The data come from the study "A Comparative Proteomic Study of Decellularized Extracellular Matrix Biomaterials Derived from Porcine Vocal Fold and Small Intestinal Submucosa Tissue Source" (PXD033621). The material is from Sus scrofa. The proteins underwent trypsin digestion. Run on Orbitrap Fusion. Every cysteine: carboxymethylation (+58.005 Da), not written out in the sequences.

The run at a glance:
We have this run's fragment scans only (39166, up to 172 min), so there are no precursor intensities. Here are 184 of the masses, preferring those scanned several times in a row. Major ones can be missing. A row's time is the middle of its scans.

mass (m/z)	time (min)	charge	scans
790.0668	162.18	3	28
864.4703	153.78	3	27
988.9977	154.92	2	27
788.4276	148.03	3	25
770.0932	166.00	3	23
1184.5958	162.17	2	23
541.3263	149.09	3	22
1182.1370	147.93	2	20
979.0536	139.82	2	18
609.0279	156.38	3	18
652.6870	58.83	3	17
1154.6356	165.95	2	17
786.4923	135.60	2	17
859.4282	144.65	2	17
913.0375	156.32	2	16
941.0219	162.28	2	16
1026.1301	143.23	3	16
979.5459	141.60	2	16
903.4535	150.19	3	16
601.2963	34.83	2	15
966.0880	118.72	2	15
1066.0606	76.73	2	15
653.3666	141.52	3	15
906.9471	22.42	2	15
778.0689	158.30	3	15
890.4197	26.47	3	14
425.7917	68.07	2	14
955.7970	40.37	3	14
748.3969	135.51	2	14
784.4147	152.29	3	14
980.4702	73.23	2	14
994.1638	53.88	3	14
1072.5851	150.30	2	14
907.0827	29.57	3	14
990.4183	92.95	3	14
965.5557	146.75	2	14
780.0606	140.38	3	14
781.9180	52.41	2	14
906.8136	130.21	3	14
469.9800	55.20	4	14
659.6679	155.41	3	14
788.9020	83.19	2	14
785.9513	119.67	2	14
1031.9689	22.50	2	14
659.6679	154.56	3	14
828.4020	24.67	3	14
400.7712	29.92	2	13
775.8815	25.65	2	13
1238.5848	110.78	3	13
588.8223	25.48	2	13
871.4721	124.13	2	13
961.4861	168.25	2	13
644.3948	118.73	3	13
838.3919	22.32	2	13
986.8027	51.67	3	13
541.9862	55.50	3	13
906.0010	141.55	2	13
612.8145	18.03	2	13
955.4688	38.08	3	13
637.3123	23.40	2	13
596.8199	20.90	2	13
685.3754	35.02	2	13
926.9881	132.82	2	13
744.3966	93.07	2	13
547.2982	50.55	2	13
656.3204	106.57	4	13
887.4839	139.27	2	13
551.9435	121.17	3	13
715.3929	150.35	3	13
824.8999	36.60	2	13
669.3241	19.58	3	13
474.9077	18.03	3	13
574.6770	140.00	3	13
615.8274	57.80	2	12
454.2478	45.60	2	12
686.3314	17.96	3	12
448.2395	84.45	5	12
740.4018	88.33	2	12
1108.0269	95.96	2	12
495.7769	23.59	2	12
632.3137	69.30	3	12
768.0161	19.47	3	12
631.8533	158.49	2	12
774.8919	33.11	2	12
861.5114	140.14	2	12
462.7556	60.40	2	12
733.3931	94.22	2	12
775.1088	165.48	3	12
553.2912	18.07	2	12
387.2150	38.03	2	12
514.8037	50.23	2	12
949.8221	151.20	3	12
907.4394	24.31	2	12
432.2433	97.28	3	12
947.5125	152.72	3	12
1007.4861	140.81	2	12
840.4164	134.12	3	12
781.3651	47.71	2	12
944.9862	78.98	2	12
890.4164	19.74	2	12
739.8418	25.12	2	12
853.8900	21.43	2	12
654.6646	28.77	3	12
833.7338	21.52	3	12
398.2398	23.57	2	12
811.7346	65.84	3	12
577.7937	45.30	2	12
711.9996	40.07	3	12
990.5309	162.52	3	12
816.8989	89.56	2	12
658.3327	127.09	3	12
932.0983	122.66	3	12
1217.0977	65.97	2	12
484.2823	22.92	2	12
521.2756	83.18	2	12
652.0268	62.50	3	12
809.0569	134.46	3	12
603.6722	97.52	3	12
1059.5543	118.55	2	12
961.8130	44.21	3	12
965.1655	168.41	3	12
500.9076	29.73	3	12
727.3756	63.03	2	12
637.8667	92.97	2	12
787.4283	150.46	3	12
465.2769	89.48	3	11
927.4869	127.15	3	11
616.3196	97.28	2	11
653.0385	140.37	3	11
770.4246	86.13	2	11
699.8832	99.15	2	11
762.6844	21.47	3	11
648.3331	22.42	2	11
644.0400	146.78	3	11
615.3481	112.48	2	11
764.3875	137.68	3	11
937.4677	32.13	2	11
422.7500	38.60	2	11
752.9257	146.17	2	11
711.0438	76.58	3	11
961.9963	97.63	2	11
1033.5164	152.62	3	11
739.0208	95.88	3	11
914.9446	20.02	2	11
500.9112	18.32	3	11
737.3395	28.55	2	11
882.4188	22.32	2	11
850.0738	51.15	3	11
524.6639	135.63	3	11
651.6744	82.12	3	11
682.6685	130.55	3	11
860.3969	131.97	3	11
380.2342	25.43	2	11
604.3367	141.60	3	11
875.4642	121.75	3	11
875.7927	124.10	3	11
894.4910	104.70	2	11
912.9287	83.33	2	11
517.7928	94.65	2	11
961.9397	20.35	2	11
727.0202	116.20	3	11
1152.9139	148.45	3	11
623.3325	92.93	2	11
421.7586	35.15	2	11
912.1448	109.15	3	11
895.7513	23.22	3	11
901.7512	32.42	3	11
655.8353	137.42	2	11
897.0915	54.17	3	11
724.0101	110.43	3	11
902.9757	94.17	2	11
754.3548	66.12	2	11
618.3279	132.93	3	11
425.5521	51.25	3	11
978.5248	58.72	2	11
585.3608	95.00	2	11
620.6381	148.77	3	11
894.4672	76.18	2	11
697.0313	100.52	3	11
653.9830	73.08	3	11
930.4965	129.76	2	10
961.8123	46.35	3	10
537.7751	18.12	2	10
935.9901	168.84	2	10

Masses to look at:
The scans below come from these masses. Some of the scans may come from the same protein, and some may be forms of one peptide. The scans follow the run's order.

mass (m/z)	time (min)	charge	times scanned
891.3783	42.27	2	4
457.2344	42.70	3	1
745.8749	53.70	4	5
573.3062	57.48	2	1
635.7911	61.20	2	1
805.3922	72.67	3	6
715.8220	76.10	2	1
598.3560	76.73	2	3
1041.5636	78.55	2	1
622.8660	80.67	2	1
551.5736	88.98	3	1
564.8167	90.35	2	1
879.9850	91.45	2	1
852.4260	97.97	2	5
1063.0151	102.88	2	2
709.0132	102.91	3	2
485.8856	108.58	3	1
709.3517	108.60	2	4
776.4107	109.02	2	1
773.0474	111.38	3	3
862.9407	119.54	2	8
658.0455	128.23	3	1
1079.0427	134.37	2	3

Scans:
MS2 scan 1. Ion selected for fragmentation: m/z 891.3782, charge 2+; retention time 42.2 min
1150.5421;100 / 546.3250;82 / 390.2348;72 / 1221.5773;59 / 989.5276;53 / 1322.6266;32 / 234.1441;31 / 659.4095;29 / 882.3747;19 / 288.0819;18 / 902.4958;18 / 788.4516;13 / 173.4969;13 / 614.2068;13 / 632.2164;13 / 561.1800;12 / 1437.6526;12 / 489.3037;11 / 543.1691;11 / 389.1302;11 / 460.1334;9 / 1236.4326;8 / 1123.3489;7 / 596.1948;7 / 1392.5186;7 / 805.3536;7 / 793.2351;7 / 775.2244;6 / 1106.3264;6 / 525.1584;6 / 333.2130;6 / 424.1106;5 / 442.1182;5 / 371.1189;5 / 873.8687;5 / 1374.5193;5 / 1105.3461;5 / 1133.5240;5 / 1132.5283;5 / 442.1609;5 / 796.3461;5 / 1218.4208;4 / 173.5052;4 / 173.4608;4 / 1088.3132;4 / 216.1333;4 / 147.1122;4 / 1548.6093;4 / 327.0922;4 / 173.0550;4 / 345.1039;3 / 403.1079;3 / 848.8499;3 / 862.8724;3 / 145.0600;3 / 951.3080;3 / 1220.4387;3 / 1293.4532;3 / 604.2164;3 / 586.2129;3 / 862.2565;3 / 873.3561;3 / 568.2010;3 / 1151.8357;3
Candidates, best first: none found

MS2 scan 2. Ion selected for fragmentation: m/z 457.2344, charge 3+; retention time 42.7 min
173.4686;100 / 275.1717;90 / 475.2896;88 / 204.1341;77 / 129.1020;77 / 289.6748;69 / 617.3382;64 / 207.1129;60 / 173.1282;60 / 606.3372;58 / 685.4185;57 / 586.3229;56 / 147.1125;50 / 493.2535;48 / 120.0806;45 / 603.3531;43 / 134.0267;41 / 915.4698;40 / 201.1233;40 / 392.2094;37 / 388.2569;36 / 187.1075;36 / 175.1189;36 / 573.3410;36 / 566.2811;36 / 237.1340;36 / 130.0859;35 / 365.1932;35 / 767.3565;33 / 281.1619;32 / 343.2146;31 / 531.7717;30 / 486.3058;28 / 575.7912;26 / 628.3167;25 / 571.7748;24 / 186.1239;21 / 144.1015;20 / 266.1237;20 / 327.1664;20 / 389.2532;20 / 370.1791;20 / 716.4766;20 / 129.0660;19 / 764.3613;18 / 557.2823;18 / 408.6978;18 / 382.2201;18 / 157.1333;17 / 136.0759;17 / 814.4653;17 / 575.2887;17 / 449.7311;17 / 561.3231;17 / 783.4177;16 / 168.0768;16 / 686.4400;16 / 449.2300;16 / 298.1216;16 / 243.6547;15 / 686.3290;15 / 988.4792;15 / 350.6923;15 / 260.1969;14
Candidates, best first:
#1 GAVHQLCQSLAGK 0.99
Protein: Dihydropteridine reductase (QDPR, Q8MJ30)
Peak assignments: 275.1717 [y3], 475.2896 [y5], 204.1341 [y2], 129.1020 [y1-H2O], 606.3372 [b6], 586.3229 [y6-NH3], 147.1125 [y1], 493.2535 [b5], 603.3531 [y6], 388.2569 [y4], 187.1075 [y2-NH3], 130.0859 [y1-NH3], 365.1932 [b4], 767.3565 [b7], 186.1239 [y2-H2O], 129.0660 [b2], 764.3613 [y7], 988.4792 [y9-NH3]

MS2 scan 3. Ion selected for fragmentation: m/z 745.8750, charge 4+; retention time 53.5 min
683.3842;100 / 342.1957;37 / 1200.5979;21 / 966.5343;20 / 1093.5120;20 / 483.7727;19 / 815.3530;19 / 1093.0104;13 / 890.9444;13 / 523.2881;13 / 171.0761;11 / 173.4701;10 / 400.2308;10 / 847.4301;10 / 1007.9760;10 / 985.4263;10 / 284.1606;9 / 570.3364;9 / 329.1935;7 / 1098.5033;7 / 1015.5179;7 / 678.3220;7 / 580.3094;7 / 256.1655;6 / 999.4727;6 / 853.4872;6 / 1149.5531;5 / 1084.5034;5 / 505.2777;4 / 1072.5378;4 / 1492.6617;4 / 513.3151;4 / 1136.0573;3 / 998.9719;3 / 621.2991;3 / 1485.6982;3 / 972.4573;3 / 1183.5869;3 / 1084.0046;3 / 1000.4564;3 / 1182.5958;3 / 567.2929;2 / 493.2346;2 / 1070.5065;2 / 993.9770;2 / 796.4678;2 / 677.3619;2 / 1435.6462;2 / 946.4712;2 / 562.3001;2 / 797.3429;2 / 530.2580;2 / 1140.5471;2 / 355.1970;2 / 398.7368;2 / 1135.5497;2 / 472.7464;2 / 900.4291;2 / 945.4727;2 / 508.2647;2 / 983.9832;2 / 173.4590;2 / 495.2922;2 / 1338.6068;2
Candidates, best first: none found

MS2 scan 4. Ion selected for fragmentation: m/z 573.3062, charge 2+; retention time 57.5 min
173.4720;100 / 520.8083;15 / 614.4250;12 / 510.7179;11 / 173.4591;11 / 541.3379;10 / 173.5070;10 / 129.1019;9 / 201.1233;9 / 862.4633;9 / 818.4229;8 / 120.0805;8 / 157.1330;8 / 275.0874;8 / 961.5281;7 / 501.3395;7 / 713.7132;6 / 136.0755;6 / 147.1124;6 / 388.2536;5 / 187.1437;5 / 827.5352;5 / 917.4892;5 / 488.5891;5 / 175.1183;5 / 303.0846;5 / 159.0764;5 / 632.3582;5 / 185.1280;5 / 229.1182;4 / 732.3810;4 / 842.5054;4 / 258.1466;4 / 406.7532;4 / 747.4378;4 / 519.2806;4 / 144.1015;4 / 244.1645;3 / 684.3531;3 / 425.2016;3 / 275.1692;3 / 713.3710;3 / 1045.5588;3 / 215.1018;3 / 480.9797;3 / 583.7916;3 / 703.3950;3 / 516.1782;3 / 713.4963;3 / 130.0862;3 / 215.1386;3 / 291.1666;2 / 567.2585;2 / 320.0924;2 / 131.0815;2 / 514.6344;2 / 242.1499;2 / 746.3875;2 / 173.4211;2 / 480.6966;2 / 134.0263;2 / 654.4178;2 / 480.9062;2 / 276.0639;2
Candidates, best first:
#1 EVVDAIIDSGK 0.90
Protein: LanC-like protein 2 (LANCL2, A0A4X1U886)
Peak assignments: 129.1019 [y1-H2O], 201.1233 [a2], 818.4229 [y8], 147.1124 [y1], 917.4892 [y9], 632.3582 [y6], 229.1182 [b2], 519.2806 [y5], 425.2016 [b4-H2O], 703.3950 [y7], 130.0862 [y1-NH3], 291.1666 [y3]

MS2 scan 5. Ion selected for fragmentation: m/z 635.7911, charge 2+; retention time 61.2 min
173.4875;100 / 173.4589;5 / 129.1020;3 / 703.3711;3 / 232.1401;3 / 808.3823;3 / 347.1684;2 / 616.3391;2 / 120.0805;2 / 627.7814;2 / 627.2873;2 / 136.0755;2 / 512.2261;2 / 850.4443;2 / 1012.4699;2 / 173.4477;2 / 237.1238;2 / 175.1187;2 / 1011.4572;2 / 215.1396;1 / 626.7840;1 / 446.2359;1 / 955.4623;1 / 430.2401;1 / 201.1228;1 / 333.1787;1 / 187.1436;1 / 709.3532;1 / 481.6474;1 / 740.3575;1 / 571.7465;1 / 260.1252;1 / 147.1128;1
Candidates, best first:
#1 TGTCFSGLVN[+0.9840]GR 0.95
Protein: Fibrillin-2 (A0A8D1AIW6)
Peak assignments: 703.3711 [y7], 232.1401 [y2], 347.1684 [y3], 616.3391 [y6], 120.0805 [imm(F)], 627.2873 [precursor-NH3^2+], 850.4443 [y8], 175.1187 [y1], 1011.4572 [y9], 626.7840 [precursor-H2O^2+], 446.2359 [y4], 260.1252 [b3]

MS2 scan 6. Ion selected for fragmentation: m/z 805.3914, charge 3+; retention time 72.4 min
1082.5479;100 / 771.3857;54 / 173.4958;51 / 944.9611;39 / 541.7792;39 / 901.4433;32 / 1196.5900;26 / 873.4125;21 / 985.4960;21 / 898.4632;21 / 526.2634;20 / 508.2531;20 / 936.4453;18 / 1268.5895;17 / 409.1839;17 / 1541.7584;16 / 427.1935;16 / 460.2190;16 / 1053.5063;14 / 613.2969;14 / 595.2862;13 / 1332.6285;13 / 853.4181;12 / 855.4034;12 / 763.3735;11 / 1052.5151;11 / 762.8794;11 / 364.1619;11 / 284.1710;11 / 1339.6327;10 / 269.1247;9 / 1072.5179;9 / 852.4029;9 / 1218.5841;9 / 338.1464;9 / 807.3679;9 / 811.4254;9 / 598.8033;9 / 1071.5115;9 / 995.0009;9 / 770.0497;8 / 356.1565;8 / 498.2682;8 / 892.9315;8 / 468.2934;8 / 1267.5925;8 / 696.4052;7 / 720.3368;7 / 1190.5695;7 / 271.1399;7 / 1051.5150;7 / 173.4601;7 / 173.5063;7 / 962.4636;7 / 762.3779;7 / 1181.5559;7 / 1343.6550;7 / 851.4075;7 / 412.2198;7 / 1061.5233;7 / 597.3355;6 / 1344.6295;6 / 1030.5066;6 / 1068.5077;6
Candidates, best first:
#1 GGPGSAVSPYPTFNPSSDVEALHK 0.99
Protein: a variant or close relative of Annexin A1 (ANXA1, P19619)
Peak assignments: 1082.5479 [y10], 771.3857 [y14^2+], 944.9611 [y17^2+], 541.7792 [y10^2+], 901.4433 [y16^2+], 1196.5900 [y11], 873.4125 [b10], 985.4960 [y9], 898.4632 [y8], 526.2634 [b7], 508.2531 [b7-H2O], 936.4453 [y17-NH3^2+], 409.1839 [b6-H2O], 1541.7584 [y14], 427.1935 [b6], 460.2190 [internal PTFN], 1053.5063 [b12-H2O], 613.2969 [b8], 595.2862 [b8-H2O], 1332.6285 [b14], 855.4034 [b10-H2O], 762.8794 [y14-NH3^2+], 284.1710 [y2], 269.1247 [b4], 1072.5179 [b12 iso1], 1218.5841 [b13], 338.1464 [b5-H2O], 811.4254 [y7], 598.8033 [y11^2+], 1071.5115 [b12], 356.1565 [b5], 498.2682 [a7], 892.9315 [y16-NH3^2+], 468.2934 [y4], 696.4052 [y6], 720.3368 [internal PYPTFN], 762.3779 [y14-H2O^2+], 1343.6550 [y12], 412.2198 [internal PGSAV], 597.3355 [y5]

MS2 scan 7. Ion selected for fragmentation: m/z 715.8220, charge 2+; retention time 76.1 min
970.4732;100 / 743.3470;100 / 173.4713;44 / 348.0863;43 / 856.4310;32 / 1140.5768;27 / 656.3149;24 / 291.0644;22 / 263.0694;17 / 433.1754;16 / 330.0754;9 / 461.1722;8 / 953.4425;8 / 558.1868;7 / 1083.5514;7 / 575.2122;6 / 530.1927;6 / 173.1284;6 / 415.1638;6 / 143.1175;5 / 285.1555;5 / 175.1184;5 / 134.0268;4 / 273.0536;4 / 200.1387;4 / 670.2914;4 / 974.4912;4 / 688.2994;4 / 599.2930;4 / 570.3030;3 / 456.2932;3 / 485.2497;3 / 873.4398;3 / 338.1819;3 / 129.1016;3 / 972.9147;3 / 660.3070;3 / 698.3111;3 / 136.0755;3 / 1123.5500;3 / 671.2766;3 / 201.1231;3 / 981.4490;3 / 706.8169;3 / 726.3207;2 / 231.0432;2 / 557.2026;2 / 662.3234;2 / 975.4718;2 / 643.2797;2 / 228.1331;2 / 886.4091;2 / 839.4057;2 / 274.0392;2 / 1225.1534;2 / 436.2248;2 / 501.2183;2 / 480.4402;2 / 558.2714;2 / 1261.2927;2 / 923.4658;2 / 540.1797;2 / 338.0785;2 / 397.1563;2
Candidates, best first:
#1 CEGINISGNFYR 0.99
Protein: Large ribosomal subunit protein uL13 (A0A8D1MQP2)
Peak assignments: 970.4732 [y8], 743.3470 [y6], 348.0863 [b3], 856.4310 [y7], 1140.5768 [y10], 656.3149 [y5], 291.0644 [b2], 263.0694 [a2], 433.1754 [a4], 330.0754 [b3-H2O], 461.1722 [b4], 953.4425 [y8-NH3], 558.1868 [b5-NH3], 1083.5514 [y9], 575.2122 [b5], 173.1284 [internal IS-CO], 285.1555 [internal GIN], 175.1184 [y1], 134.0268 [a1], 273.0536 [b2-H2O], 200.1387 [internal IN-CO], 670.2914 [b6-H2O], 688.2994 [b6], 599.2930 [y4], 485.2497 [y3], 338.1819 [y2], 136.0755 [imm(Y)], 1123.5500 [y10-NH3], 671.2766 [b6-NH3], 201.1231 [internal IS], 706.8169 [precursor-H2O^2+], 726.3207 [y6-NH3], 557.2026 [b5-H2O], 228.1331 [internal IN], 839.4057 [y7-NH3]

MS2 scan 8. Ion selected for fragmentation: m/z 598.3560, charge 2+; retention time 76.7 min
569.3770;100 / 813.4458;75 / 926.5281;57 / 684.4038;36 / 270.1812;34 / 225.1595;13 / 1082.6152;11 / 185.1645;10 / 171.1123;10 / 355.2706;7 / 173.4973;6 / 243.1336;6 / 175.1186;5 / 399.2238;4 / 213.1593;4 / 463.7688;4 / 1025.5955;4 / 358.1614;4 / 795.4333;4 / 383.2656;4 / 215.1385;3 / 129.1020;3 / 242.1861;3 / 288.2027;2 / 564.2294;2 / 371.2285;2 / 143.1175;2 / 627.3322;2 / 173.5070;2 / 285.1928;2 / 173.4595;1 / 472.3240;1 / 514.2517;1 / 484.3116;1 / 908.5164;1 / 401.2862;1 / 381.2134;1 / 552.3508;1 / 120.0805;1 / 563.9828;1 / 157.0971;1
Candidates, best first:
#1 LGVIEDPALIR 0.99
Protein: NADH dehydrogenase [ubiquinone] 1 beta subcomplex subunit 4 (NDUFB4, A0A8D1I4J9)
Peak assignments: 569.3770 [y5], 813.4458 [y7], 926.5281 [y8], 684.4038 [y6], 270.1812 [b3], 1082.6152 [y10], 185.1645 [internal VI-CO], 171.1123 [b2], 355.2706 [a4], 243.1336 [internal IE], 175.1186 [y1], 399.2238 [internal GVIE], 213.1593 [internal VI], 463.7688 [y8^2+], 1025.5955 [y9], 358.1614 [internal IED], 383.2656 [b4], 215.1385 [internal IE-CO], 129.1020 [internal GV-CO], 242.1861 [a3], 288.2027 [y2], 143.1175 [a2], 627.3322 [b6], 285.1928 [y5^2+], 472.3240 [y4], 908.5164 [b9], 401.2862 [y3], 552.3508 [y5-NH3], 157.0971 [internal GV]

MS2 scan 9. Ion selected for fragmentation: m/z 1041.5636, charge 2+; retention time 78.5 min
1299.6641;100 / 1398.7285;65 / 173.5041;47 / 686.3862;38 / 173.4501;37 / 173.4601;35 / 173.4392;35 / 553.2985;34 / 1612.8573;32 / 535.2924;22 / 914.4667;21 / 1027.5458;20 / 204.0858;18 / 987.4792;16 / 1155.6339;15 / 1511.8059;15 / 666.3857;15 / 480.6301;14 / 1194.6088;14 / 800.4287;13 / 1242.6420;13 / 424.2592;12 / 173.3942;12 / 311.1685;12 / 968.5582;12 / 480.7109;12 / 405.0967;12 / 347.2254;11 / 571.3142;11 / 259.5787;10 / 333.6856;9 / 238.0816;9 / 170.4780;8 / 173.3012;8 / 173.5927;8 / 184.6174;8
Candidates, best first:
#1 ELGGITIVGSQINNPNQSIK 0.99
Protein: Armadillo repeat containing 10 (ARMC10, A0A4X1VD05)
Peak assignments: 1299.6641 [y12], 1398.7285 [y13], 686.3862 [y6], 553.2985 [b6-H2O], 1612.8573 [y15], 914.4667 [y8], 1027.5458 [y9], 1155.6339 [y10], 1511.8059 [y14], 666.3857 [b7-H2O], 800.4287 [y7], 1242.6420 [y11], 347.2254 [y3], 571.3142 [b6]

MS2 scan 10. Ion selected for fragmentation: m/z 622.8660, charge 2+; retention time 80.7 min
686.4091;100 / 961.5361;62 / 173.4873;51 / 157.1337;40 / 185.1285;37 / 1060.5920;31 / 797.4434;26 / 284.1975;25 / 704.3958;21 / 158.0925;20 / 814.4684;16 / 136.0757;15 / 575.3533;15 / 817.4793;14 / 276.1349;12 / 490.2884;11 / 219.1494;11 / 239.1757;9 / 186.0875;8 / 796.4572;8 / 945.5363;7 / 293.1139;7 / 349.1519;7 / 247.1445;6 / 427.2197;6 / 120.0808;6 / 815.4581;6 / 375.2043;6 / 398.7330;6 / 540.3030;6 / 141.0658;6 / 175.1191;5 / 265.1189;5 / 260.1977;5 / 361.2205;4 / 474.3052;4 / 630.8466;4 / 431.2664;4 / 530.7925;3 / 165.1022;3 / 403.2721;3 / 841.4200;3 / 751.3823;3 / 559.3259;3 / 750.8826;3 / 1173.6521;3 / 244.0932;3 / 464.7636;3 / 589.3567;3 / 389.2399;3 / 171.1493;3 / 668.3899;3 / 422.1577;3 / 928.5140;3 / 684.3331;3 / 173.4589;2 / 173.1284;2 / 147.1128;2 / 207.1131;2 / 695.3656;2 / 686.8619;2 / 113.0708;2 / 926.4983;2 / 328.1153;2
Candidates, best first:
#1 ALVFQPVTELK 0.99
Protein: ATP-dependent 6-phosphofructokinase, muscle type (PFKM, Q2HYU2)
Peak assignments: 686.4091 [y6], 961.5361 [y8], 157.1337 [a2], 185.1285 [b2], 797.4434 [y7-NH3], 284.1975 [b3], 814.4684 [y7], 276.1349 [internal FQ], 490.2884 [y4], 219.1494 [internal VF-CO], 796.4572 [y7-H2O], 247.1445 [internal VF], 427.2197 [internal PVTE], 120.0808 [imm(F)], 375.2043 [internal VFQ], 398.7330 [y7-H2O^2+], 540.3030 [internal PVTEL], 260.1977 [y2], 431.2664 [b4], 403.2721 [a4], 559.3259 [b5], 589.3567 [y5], 389.2399 [y3], 147.1128 [y1]

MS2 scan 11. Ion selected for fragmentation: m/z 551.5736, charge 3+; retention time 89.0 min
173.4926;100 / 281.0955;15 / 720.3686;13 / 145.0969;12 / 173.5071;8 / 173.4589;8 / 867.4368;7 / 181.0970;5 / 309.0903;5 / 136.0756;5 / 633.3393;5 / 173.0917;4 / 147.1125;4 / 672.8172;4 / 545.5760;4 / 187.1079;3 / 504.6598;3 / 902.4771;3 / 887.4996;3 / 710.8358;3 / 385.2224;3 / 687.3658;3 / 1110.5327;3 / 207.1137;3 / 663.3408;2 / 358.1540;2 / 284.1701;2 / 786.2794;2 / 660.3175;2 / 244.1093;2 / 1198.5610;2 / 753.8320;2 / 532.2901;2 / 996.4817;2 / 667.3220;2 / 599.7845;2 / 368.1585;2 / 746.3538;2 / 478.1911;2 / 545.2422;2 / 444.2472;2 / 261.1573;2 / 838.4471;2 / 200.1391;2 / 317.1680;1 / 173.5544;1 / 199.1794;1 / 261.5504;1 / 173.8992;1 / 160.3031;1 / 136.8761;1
Candidates, best first:
#1 FCFSNEFSTFTHK 0.99
Protein: Transmembrane emp24 domain-containing protein 7 (TMED7, A0A8W4FNR6)
Peak assignments: 281.0955 [a2], 720.3686 [y6], 867.4368 [y7], 309.0903 [b2], 633.3393 [y5], 147.1125 [y1], 672.8172 [y11^2+], 545.5760 [precursor-H2O^3+], 385.2224 [y3], 1110.5327 [y9], 284.1701 [y2], 786.2794 [b6], 532.2901 [y4], 996.4817 [y8], 478.1911 [internal FSNE], 317.1680 [y5^2+]

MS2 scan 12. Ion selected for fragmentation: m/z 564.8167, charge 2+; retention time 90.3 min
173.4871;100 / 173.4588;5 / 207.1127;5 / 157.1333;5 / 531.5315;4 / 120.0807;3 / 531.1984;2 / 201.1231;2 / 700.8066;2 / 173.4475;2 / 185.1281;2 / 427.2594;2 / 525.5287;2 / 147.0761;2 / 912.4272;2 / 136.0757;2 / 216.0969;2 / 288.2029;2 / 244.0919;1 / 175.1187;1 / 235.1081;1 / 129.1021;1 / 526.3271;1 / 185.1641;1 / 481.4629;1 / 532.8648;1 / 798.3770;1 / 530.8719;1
Candidates, best first:
#1 AILEVLQSQGA 0.90
Protein: Triokinase/FMN cyclase (TKFC, F1RKQ4)
Peak assignments: 157.1333 [a2], 185.1281 [b2], 427.2594 [b4], 147.0761 [y2], 526.3271 [b5]

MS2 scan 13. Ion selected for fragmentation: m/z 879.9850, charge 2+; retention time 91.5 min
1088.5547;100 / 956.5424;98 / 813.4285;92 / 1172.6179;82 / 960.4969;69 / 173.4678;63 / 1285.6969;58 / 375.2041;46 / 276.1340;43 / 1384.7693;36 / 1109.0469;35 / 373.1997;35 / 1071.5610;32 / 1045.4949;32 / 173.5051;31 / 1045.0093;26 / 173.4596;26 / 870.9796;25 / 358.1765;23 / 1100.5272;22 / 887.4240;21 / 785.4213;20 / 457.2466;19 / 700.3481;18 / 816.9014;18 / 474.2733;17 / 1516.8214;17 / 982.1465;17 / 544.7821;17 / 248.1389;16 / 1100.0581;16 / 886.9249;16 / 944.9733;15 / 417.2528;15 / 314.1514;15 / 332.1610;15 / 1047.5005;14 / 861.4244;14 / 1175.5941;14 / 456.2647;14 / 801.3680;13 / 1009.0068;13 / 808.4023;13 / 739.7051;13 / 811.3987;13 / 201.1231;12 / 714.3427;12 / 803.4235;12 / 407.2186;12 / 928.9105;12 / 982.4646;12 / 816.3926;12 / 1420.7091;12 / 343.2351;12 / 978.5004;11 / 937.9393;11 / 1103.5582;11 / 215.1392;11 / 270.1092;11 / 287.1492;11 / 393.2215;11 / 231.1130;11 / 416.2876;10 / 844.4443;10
Candidates, best first:
#1 QFVVITDPVTNEGVLK 0.90
Protein: Cadherin-1 (CDH1, A0A8D0IE33)
Peak assignments: 956.5424 [y9], 1172.6179 [y11], 1285.6969 [y12], 375.2041 [b3], 276.1340 [b2], 1384.7693 [y13], 1071.5610 [y10], 870.9796 [precursor-H2O^2+], 358.1765 [b3-NH3], 785.4213 [b7-H2O], 457.2466 [b4-NH3], 474.2733 [b4], 248.1389 [a2], 456.2647 [b4-H2O], 803.4235 [b7], 416.2876 [y4]

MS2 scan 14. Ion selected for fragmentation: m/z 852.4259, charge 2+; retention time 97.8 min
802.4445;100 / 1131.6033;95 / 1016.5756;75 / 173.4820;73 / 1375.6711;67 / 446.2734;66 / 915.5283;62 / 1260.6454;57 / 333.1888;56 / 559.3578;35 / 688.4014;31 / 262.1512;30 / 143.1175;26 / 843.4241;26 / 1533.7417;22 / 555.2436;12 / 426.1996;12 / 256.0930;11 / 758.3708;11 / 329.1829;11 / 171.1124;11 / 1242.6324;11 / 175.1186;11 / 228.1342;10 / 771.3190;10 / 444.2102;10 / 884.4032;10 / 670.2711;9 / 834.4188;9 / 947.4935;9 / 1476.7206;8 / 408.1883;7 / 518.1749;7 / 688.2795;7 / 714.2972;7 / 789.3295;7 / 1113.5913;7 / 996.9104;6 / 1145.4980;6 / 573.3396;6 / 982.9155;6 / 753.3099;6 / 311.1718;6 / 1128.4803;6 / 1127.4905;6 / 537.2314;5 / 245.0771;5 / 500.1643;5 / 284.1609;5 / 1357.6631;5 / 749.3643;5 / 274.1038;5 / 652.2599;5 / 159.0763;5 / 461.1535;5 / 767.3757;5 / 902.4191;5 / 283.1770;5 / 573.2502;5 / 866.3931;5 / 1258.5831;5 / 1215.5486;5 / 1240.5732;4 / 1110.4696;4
Candidates, best first:
#1 GLGTDEDTLNEILASR 0.99
Protein: Annexin A1 (ANXA1, P19619)
Peak assignments: 802.4445 [y7], 1131.6033 [y10], 1016.5756 [y9], 1375.6711 [y12], 446.2734 [y4], 915.5283 [y8], 1260.6454 [y11], 333.1888 [y3], 559.3578 [y5], 688.4014 [y6], 262.1512 [y2], 143.1175 [a2], 843.4241 [precursor-H2O^2+], 1533.7417 [y14], 555.2436 [b6-H2O], 426.1996 [b5-H2O], 256.0930 [internal GTD-H2O], 758.3708 [y14-H2O^2+], 329.1829 [b4], 171.1124 [b2], 1242.6324 [y11-H2O], 175.1186 [y1], 228.1342 [b3], 771.3190 [b8-H2O], 444.2102 [b5], 884.4032 [b9-H2O], 670.2711 [b7-H2O], 1476.7206 [y13], 688.2795 [b7], 789.3295 [b8], 1113.5913 [y10-H2O], 1145.4980 [b11], 311.1718 [b4-H2O], 1128.4803 [b11-NH3], 1127.4905 [b11-H2O], 245.0771 [internal DE], 1357.6631 [y12-H2O], 274.1038 [internal GTD], 159.0763 [internal GT], 461.1535 [internal TDED], 767.3757 [y14^2+], 902.4191 [b9], 573.2502 [b6], 1258.5831 [b12], 1240.5732 [b12-H2O]

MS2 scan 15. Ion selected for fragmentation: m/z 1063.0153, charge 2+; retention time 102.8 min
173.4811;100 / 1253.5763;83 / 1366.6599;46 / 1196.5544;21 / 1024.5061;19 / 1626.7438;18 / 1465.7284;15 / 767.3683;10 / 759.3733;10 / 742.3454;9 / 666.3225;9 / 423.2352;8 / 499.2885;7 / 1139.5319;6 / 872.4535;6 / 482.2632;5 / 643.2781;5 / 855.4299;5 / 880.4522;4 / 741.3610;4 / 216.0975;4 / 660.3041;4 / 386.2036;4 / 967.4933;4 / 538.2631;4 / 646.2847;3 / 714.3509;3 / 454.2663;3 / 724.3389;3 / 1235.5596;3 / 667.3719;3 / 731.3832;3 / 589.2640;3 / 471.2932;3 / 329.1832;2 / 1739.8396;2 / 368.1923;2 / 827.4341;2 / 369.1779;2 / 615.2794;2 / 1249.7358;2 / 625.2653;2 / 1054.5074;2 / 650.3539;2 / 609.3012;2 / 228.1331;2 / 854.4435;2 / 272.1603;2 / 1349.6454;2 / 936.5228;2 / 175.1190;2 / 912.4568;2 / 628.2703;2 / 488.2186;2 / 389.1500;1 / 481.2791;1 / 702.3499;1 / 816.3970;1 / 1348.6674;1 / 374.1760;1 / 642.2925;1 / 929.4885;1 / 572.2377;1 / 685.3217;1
Candidates, best first:
#1 GITNLCVIGGDGSLTGADTFR 0.99
Protein: ATP-dependent 6-phosphofructokinase, muscle type (PFKM, Q2HYU2)
Peak assignments: 1253.5763 [y13], 1366.6599 [y14], 1196.5544 [y12], 1024.5061 [y10], 1626.7438 [y16], 1465.7284 [y15], 767.3683 [y7], 759.3733 [b7], 742.3454 [b7-NH3], 666.3225 [y6], 423.2352 [y3], 499.2885 [b5], 1139.5319 [y11], 872.4535 [b8], 482.2632 [b5-NH3], 643.2781 [b6-NH3], 855.4299 [b8-NH3], 880.4522 [y8], 741.3610 [b7-H2O], 216.0975 [internal TN], 660.3041 [b6], 386.2036 [b4], 967.4933 [y9], 538.2631 [y4], 1235.5596 [y13-H2O], 471.2932 [a5], 329.1832 [internal ITN], 1739.8396 [y17], 368.1923 [b4-H2O], 369.1779 [b4-NH3], 1054.5074 [precursor-NH3^2+], 609.3012 [y5], 228.1331 [internal NL], 854.4435 [b8-H2O], 272.1603 [b3], 1349.6454 [y14-NH3], 175.1190 [y1], 912.4568 [b9-NH3], 488.2186 [internal NLCV], 389.1500 [internal NLC], 481.2791 [b5-H2O], 374.1760 [internal LCV], 642.2925 [b6-H2O]

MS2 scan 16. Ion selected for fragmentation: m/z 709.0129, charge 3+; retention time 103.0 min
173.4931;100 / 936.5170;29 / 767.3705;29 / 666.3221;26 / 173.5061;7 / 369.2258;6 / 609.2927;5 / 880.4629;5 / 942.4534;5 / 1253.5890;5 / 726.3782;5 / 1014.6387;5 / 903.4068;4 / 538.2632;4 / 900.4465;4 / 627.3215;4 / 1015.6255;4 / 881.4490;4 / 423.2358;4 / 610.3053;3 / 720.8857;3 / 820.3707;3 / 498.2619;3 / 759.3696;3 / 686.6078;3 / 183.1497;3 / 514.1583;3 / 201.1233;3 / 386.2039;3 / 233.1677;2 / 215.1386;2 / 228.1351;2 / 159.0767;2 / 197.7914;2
The same neutral mass as scan 15, in a different charge state and at about the same time. The peaks in common include scan 15's b4, b7, y3, y4, y6, y7, y8 and y13.
Candidates, best first:
#1 GITNLCVIGGDGSLTGADTFR 0.90
Protein: ATP-dependent 6-phosphofructokinase, muscle type (PFKM, Q2HYU2)
Peak assignments: 767.3705 [y7], 666.3221 [y6], 880.4629 [y8], 1253.5890 [y13], 538.2632 [y4], 423.2358 [y3], 759.3696 [b7], 386.2039 [b4], 228.1351 [internal IGG]

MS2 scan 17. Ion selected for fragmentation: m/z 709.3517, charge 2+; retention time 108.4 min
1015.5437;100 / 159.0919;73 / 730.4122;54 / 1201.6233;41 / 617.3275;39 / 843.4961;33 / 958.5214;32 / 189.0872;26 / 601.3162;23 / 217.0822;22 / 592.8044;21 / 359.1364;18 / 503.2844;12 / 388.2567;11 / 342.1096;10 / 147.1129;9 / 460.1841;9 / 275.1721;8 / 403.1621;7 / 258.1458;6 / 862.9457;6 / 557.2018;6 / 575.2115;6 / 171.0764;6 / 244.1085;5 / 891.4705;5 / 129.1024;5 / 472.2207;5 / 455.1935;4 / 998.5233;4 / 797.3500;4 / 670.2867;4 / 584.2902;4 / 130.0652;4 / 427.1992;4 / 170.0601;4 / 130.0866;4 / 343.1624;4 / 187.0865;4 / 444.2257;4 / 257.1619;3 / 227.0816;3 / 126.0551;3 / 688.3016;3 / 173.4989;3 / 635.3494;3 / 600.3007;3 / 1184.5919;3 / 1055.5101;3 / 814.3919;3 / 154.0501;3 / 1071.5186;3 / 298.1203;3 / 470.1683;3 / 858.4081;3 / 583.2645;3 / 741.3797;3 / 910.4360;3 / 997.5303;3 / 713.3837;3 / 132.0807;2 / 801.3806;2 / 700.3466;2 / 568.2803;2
Candidates, best first:
#1 SEWGDLLNDLQK 0.99
Protein: ATP-dependent 6-phosphofructokinase, muscle type (PFKM, Q2HYU2)
Peak assignments: 1015.5437 [y9], 159.0919 [imm(W)], 730.4122 [y6], 1201.6233 [y10], 617.3275 [y5], 843.4961 [y7], 958.5214 [y8], 189.0872 [a2], 601.3162 [y10^2+], 217.0822 [b2], 592.8044 [y10-NH3^2+], 359.1364 [internal WGD], 503.2844 [y4], 388.2567 [y3], 147.1129 [y1], 460.1841 [b4], 275.1721 [y2], 403.1621 [b3], 258.1458 [y2-NH3], 557.2018 [b5-H2O], 575.2115 [b5], 244.1085 [internal WG], 129.1024 [y1-H2O], 472.2207 [internal WGDL], 998.5233 [y9-NH3], 670.2867 [b6-H2O], 130.0866 [y1-NH3], 343.1624 [internal LND], 257.1619 [y2-H2O], 688.3016 [b6], 600.3007 [y5-NH3], 1184.5919 [y10-NH3], 997.5303 [y9-H2O], 713.3837 [y6-NH3], 801.3806 [b7], 700.3466 [precursor-H2O^2+]

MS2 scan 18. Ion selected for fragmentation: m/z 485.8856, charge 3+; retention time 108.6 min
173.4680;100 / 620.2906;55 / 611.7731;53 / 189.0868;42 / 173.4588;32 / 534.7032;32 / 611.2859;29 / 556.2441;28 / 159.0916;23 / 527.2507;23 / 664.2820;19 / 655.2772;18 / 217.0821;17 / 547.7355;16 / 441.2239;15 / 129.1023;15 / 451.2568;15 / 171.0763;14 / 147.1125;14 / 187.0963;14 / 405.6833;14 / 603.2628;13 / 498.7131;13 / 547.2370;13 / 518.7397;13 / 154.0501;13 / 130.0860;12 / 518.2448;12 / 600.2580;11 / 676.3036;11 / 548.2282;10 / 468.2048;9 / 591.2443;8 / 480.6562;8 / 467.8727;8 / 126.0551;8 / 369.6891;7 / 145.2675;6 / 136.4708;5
Candidates, best first:
#1 SEWGDLLNDLQK and a calcium ion in place of two protons (+37.947 Da), position not fixed by the fragments 0.40
Protein: ATP-dependent 6-phosphofructokinase, muscle type (PFKM, Q2HYU2), if the peptide is right
Peak assignments: 620.2906 [y10^2+], 611.7731 [y10-NH3^2+], 189.0868 [a2], 611.2859 [y10-H2O^2+], 159.0916 [imm(W)], 527.2507 [y9^2+], 655.2772 [y5], 217.0821 [b2], 441.2239 [y7^2+], 129.1023 [y1-H2O], 147.1125 [y1], 518.7397 [y9-NH3^2+], 130.0860 [y1-NH3], 518.2448 [y9-H2O^2+], 676.3036 [y11-NH3^2+]

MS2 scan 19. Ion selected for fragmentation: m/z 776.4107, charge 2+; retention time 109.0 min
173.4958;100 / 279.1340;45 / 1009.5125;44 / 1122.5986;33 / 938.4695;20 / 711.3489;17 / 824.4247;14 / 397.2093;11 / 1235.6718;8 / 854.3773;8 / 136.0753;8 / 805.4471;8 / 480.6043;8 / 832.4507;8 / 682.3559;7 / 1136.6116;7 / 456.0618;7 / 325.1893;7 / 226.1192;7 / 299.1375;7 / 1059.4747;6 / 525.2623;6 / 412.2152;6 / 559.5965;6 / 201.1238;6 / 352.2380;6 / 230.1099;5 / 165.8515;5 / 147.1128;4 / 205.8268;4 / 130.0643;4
Candidates, best first:
#1 AASSLLANLWQYSK 0.99
Protein: Plakophilin-3 (PKP3, I3LFN8)
Peak assignments: 1009.5125 [y8], 1122.5986 [y9], 938.4695 [y7], 711.3489 [y5], 824.4247 [y6], 397.2093 [y3], 1235.6718 [y10], 136.0753 [imm(Y)], 299.1375 [b4-H2O], 525.2623 [y4], 412.2152 [b5-H2O], 201.1238 [internal SL], 230.1099 [b3], 147.1128 [y1]

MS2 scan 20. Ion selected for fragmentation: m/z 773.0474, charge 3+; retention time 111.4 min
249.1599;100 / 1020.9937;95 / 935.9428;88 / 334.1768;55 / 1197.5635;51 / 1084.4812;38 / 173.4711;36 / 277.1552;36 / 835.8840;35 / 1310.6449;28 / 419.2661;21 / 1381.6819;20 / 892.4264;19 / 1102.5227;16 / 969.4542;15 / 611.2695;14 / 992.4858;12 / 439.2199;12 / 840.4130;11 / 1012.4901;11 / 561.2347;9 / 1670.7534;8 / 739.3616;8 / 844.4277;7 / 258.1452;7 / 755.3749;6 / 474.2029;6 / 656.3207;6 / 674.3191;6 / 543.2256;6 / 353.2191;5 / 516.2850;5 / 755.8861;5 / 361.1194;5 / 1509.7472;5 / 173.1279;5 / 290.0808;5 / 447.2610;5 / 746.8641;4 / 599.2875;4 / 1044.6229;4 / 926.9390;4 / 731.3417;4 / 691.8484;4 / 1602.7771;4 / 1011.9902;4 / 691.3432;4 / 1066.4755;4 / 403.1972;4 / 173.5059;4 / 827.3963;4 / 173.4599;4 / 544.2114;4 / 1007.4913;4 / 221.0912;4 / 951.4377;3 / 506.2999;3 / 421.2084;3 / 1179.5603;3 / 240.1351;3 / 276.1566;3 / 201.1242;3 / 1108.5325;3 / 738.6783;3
Candidates, best first:
#1 LYGISLCQAILDETKGDYEK 0.99
Protein: Annexin A1 (ANXA1, P19619)
Peak assignments: 249.1599 [a2], 1020.9937 [y18^2+], 935.9428 [y16^2+], 334.1768 [b3], 1197.5635 [y10], 1084.4812 [y9], 277.1552 [b2], 835.8840 [y14^2+], 1310.6449 [y11], 419.2661 [a4], 1381.6819 [y12], 892.4264 [y15^2+], 1102.5227 [y19^2+], 969.4542 [y8], 611.2695 [y5], 992.4858 [y17^2+], 439.2199 [y3], 840.4130 [y7], 1012.4901 [b18-H2O^2+], 1670.7534 [y14], 739.3616 [y6], 258.1452 [y2-H2O], 755.3749 [y13^2+], 474.2029 [internal LCQA], 516.2850 [b5-H2O], 361.1194 [internal CQA], 1509.7472 [y13], 173.1279 [internal IS-CO], 290.0808 [internal CQ], 447.2610 [b4], 746.8641 [y13-NH3^2+], 599.2875 [y10^2+], 926.9390 [y16-H2O^2+], 691.8484 [y12^2+ iso1], 1011.9902 [y18-H2O^2+], 691.3432 [y12^2+], 1066.4755 [y9-H2O], 1007.4913 [b9], 221.0912 [internal YG], 951.4377 [y8-H2O], 421.2084 [y3-H2O], 1179.5603 [y10-H2O], 276.1566 [y2], 201.1242 [internal IS]

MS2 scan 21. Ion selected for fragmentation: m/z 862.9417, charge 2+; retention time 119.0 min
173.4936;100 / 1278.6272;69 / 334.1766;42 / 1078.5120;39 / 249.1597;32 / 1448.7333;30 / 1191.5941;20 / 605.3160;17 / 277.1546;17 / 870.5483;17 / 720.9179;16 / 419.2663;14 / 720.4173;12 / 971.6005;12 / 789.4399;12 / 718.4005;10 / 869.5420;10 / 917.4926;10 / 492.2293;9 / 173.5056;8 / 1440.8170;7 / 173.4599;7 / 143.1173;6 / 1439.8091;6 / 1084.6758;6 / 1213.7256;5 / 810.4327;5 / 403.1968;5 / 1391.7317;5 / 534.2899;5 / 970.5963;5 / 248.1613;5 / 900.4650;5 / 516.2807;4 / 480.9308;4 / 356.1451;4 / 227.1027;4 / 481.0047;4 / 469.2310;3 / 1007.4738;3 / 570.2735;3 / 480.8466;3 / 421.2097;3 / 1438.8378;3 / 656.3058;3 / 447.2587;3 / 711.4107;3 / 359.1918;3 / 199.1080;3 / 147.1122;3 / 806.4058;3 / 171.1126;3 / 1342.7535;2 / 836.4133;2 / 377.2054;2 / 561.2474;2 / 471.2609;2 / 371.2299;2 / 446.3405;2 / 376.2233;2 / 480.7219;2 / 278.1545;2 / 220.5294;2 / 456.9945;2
Compared with scan 20, this peptide measures about 592.25 Da lighter. The peaks in common include scan 20's b2, b3, b4 and b9. Shifted by that mass: that scan's y6 to 147.1122 (y1 here), y7 to 248.1613 (y2 here), y8 to 377.2054 (y3 here), y9 to 492.2293 (y4 here), y10 to 605.3160 (y5 here).
Candidates, best first:
#1 LYGISLCQAILDETK 0.99
Protein: Annexin A1 (ANXA1, P19619)
Peak assignments: 1278.6272 [y11], 334.1766 [b3], 1078.5120 [y9], 249.1597 [a2], 1448.7333 [y13], 1191.5941 [y10], 605.3160 [y5], 277.1546 [b2], 419.2663 [a4], 789.4399 [y7], 718.4005 [y6], 917.4926 [y8], 492.2293 [y4], 143.1173 [internal GI-CO], 1391.7317 [y12], 534.2899 [b5], 248.1613 [y2], 900.4650 [y8-NH3], 516.2807 [b5-H2O], 1007.4738 [b9], 421.2097 [internal YGIS], 447.2587 [b4], 359.1918 [y3-H2O], 147.1122 [y1], 806.4058 [y14^2+], 171.1126 [internal GI], 377.2054 [y3], 371.2299 [internal GISL]

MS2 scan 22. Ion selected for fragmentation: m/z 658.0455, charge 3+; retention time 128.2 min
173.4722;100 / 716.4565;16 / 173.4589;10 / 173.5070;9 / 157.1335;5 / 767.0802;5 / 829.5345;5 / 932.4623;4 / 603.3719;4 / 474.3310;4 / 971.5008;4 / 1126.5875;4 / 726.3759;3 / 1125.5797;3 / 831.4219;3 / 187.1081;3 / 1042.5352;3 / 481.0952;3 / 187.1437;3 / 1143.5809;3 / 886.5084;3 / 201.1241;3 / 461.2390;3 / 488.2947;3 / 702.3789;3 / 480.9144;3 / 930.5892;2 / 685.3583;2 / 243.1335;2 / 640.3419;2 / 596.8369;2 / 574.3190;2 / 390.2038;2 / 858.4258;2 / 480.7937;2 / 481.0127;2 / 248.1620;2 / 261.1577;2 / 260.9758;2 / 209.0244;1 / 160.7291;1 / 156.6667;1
Candidates, best first: unassigned

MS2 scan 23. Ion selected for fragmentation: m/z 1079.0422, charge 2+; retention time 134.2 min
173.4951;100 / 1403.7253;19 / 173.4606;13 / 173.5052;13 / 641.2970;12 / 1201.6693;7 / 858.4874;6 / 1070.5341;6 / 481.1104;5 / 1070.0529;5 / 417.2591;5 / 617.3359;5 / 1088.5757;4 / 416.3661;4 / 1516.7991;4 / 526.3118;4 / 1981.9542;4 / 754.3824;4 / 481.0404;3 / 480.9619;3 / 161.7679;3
Candidates, best first: no peptide assigned

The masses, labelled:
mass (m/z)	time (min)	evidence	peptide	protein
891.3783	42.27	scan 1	unlabelled	-
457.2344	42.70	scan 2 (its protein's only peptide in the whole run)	GAVHQLCQSLAGK	QDPR (rests on one peptide)
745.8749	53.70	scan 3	unlabelled	-
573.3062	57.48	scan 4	EVVDAIIDSGK	LANCL2
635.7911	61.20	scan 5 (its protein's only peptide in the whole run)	TGTCFSGLVN[+0.9840]GR	Fibrillin-2 (A0A8D1AIW6) (rests on one peptide)
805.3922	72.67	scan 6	GGPGSAVSPYPTFNPSSDVEALHK	a variant or close relative of ANXA1
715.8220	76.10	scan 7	CEGINISGNFYR	Large ribosomal subunit protein uL13 (A0A8D1MQP2)
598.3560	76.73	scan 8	LGVIEDPALIR	NDUFB4
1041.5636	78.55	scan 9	ELGGITIVGSQINNPNQSIK	ARMC10
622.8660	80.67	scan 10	ALVFQPVTELK	PFKM
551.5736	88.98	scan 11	FCFSNEFSTFTHK	TMED7
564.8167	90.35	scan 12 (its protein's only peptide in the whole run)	AILEVLQSQGA	TKFC (rests on one peptide)
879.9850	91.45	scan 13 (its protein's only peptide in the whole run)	QFVVITDPVTNEGVLK	CDH1 (rests on one peptide)
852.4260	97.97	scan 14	GLGTDEDTLNEILASR	ANXA1
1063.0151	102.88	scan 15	GITNLCVIGGDGSLTGADTFR	PFKM
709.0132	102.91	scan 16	GITNLCVIGGDGSLTGADTFR	PFKM
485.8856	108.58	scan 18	SEWGDLLNDLQK plus a calcium ion in place of two protons (+37.947 Da), site not determined (only a guess)	PFKM, if the peptide is right
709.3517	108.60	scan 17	SEWGDLLNDLQK	PFKM
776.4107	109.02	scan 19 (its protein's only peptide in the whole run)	AASSLLANLWQYSK	PKP3 (rests on one peptide)
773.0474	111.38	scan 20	LYGISLCQAILDETKGDYEK	ANXA1
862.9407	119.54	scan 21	LYGISLCQAILDETK	ANXA1
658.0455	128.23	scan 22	unlabelled	-
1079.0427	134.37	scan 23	unlabelled	-

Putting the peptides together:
- Scans 6, 14, 20 and 21: 4 peptides of Annexin A1 (ANXA1, P19619) or of its close relatives.
- Scans 10, 15, 16 and 17: 3 peptides of ATP-dependent 6-phosphofructokinase, muscle type (PFKM, Q2HYU2). These scans cover residues 109-141 and 717-727 of its 780 residues. Scan 18 may belong here too.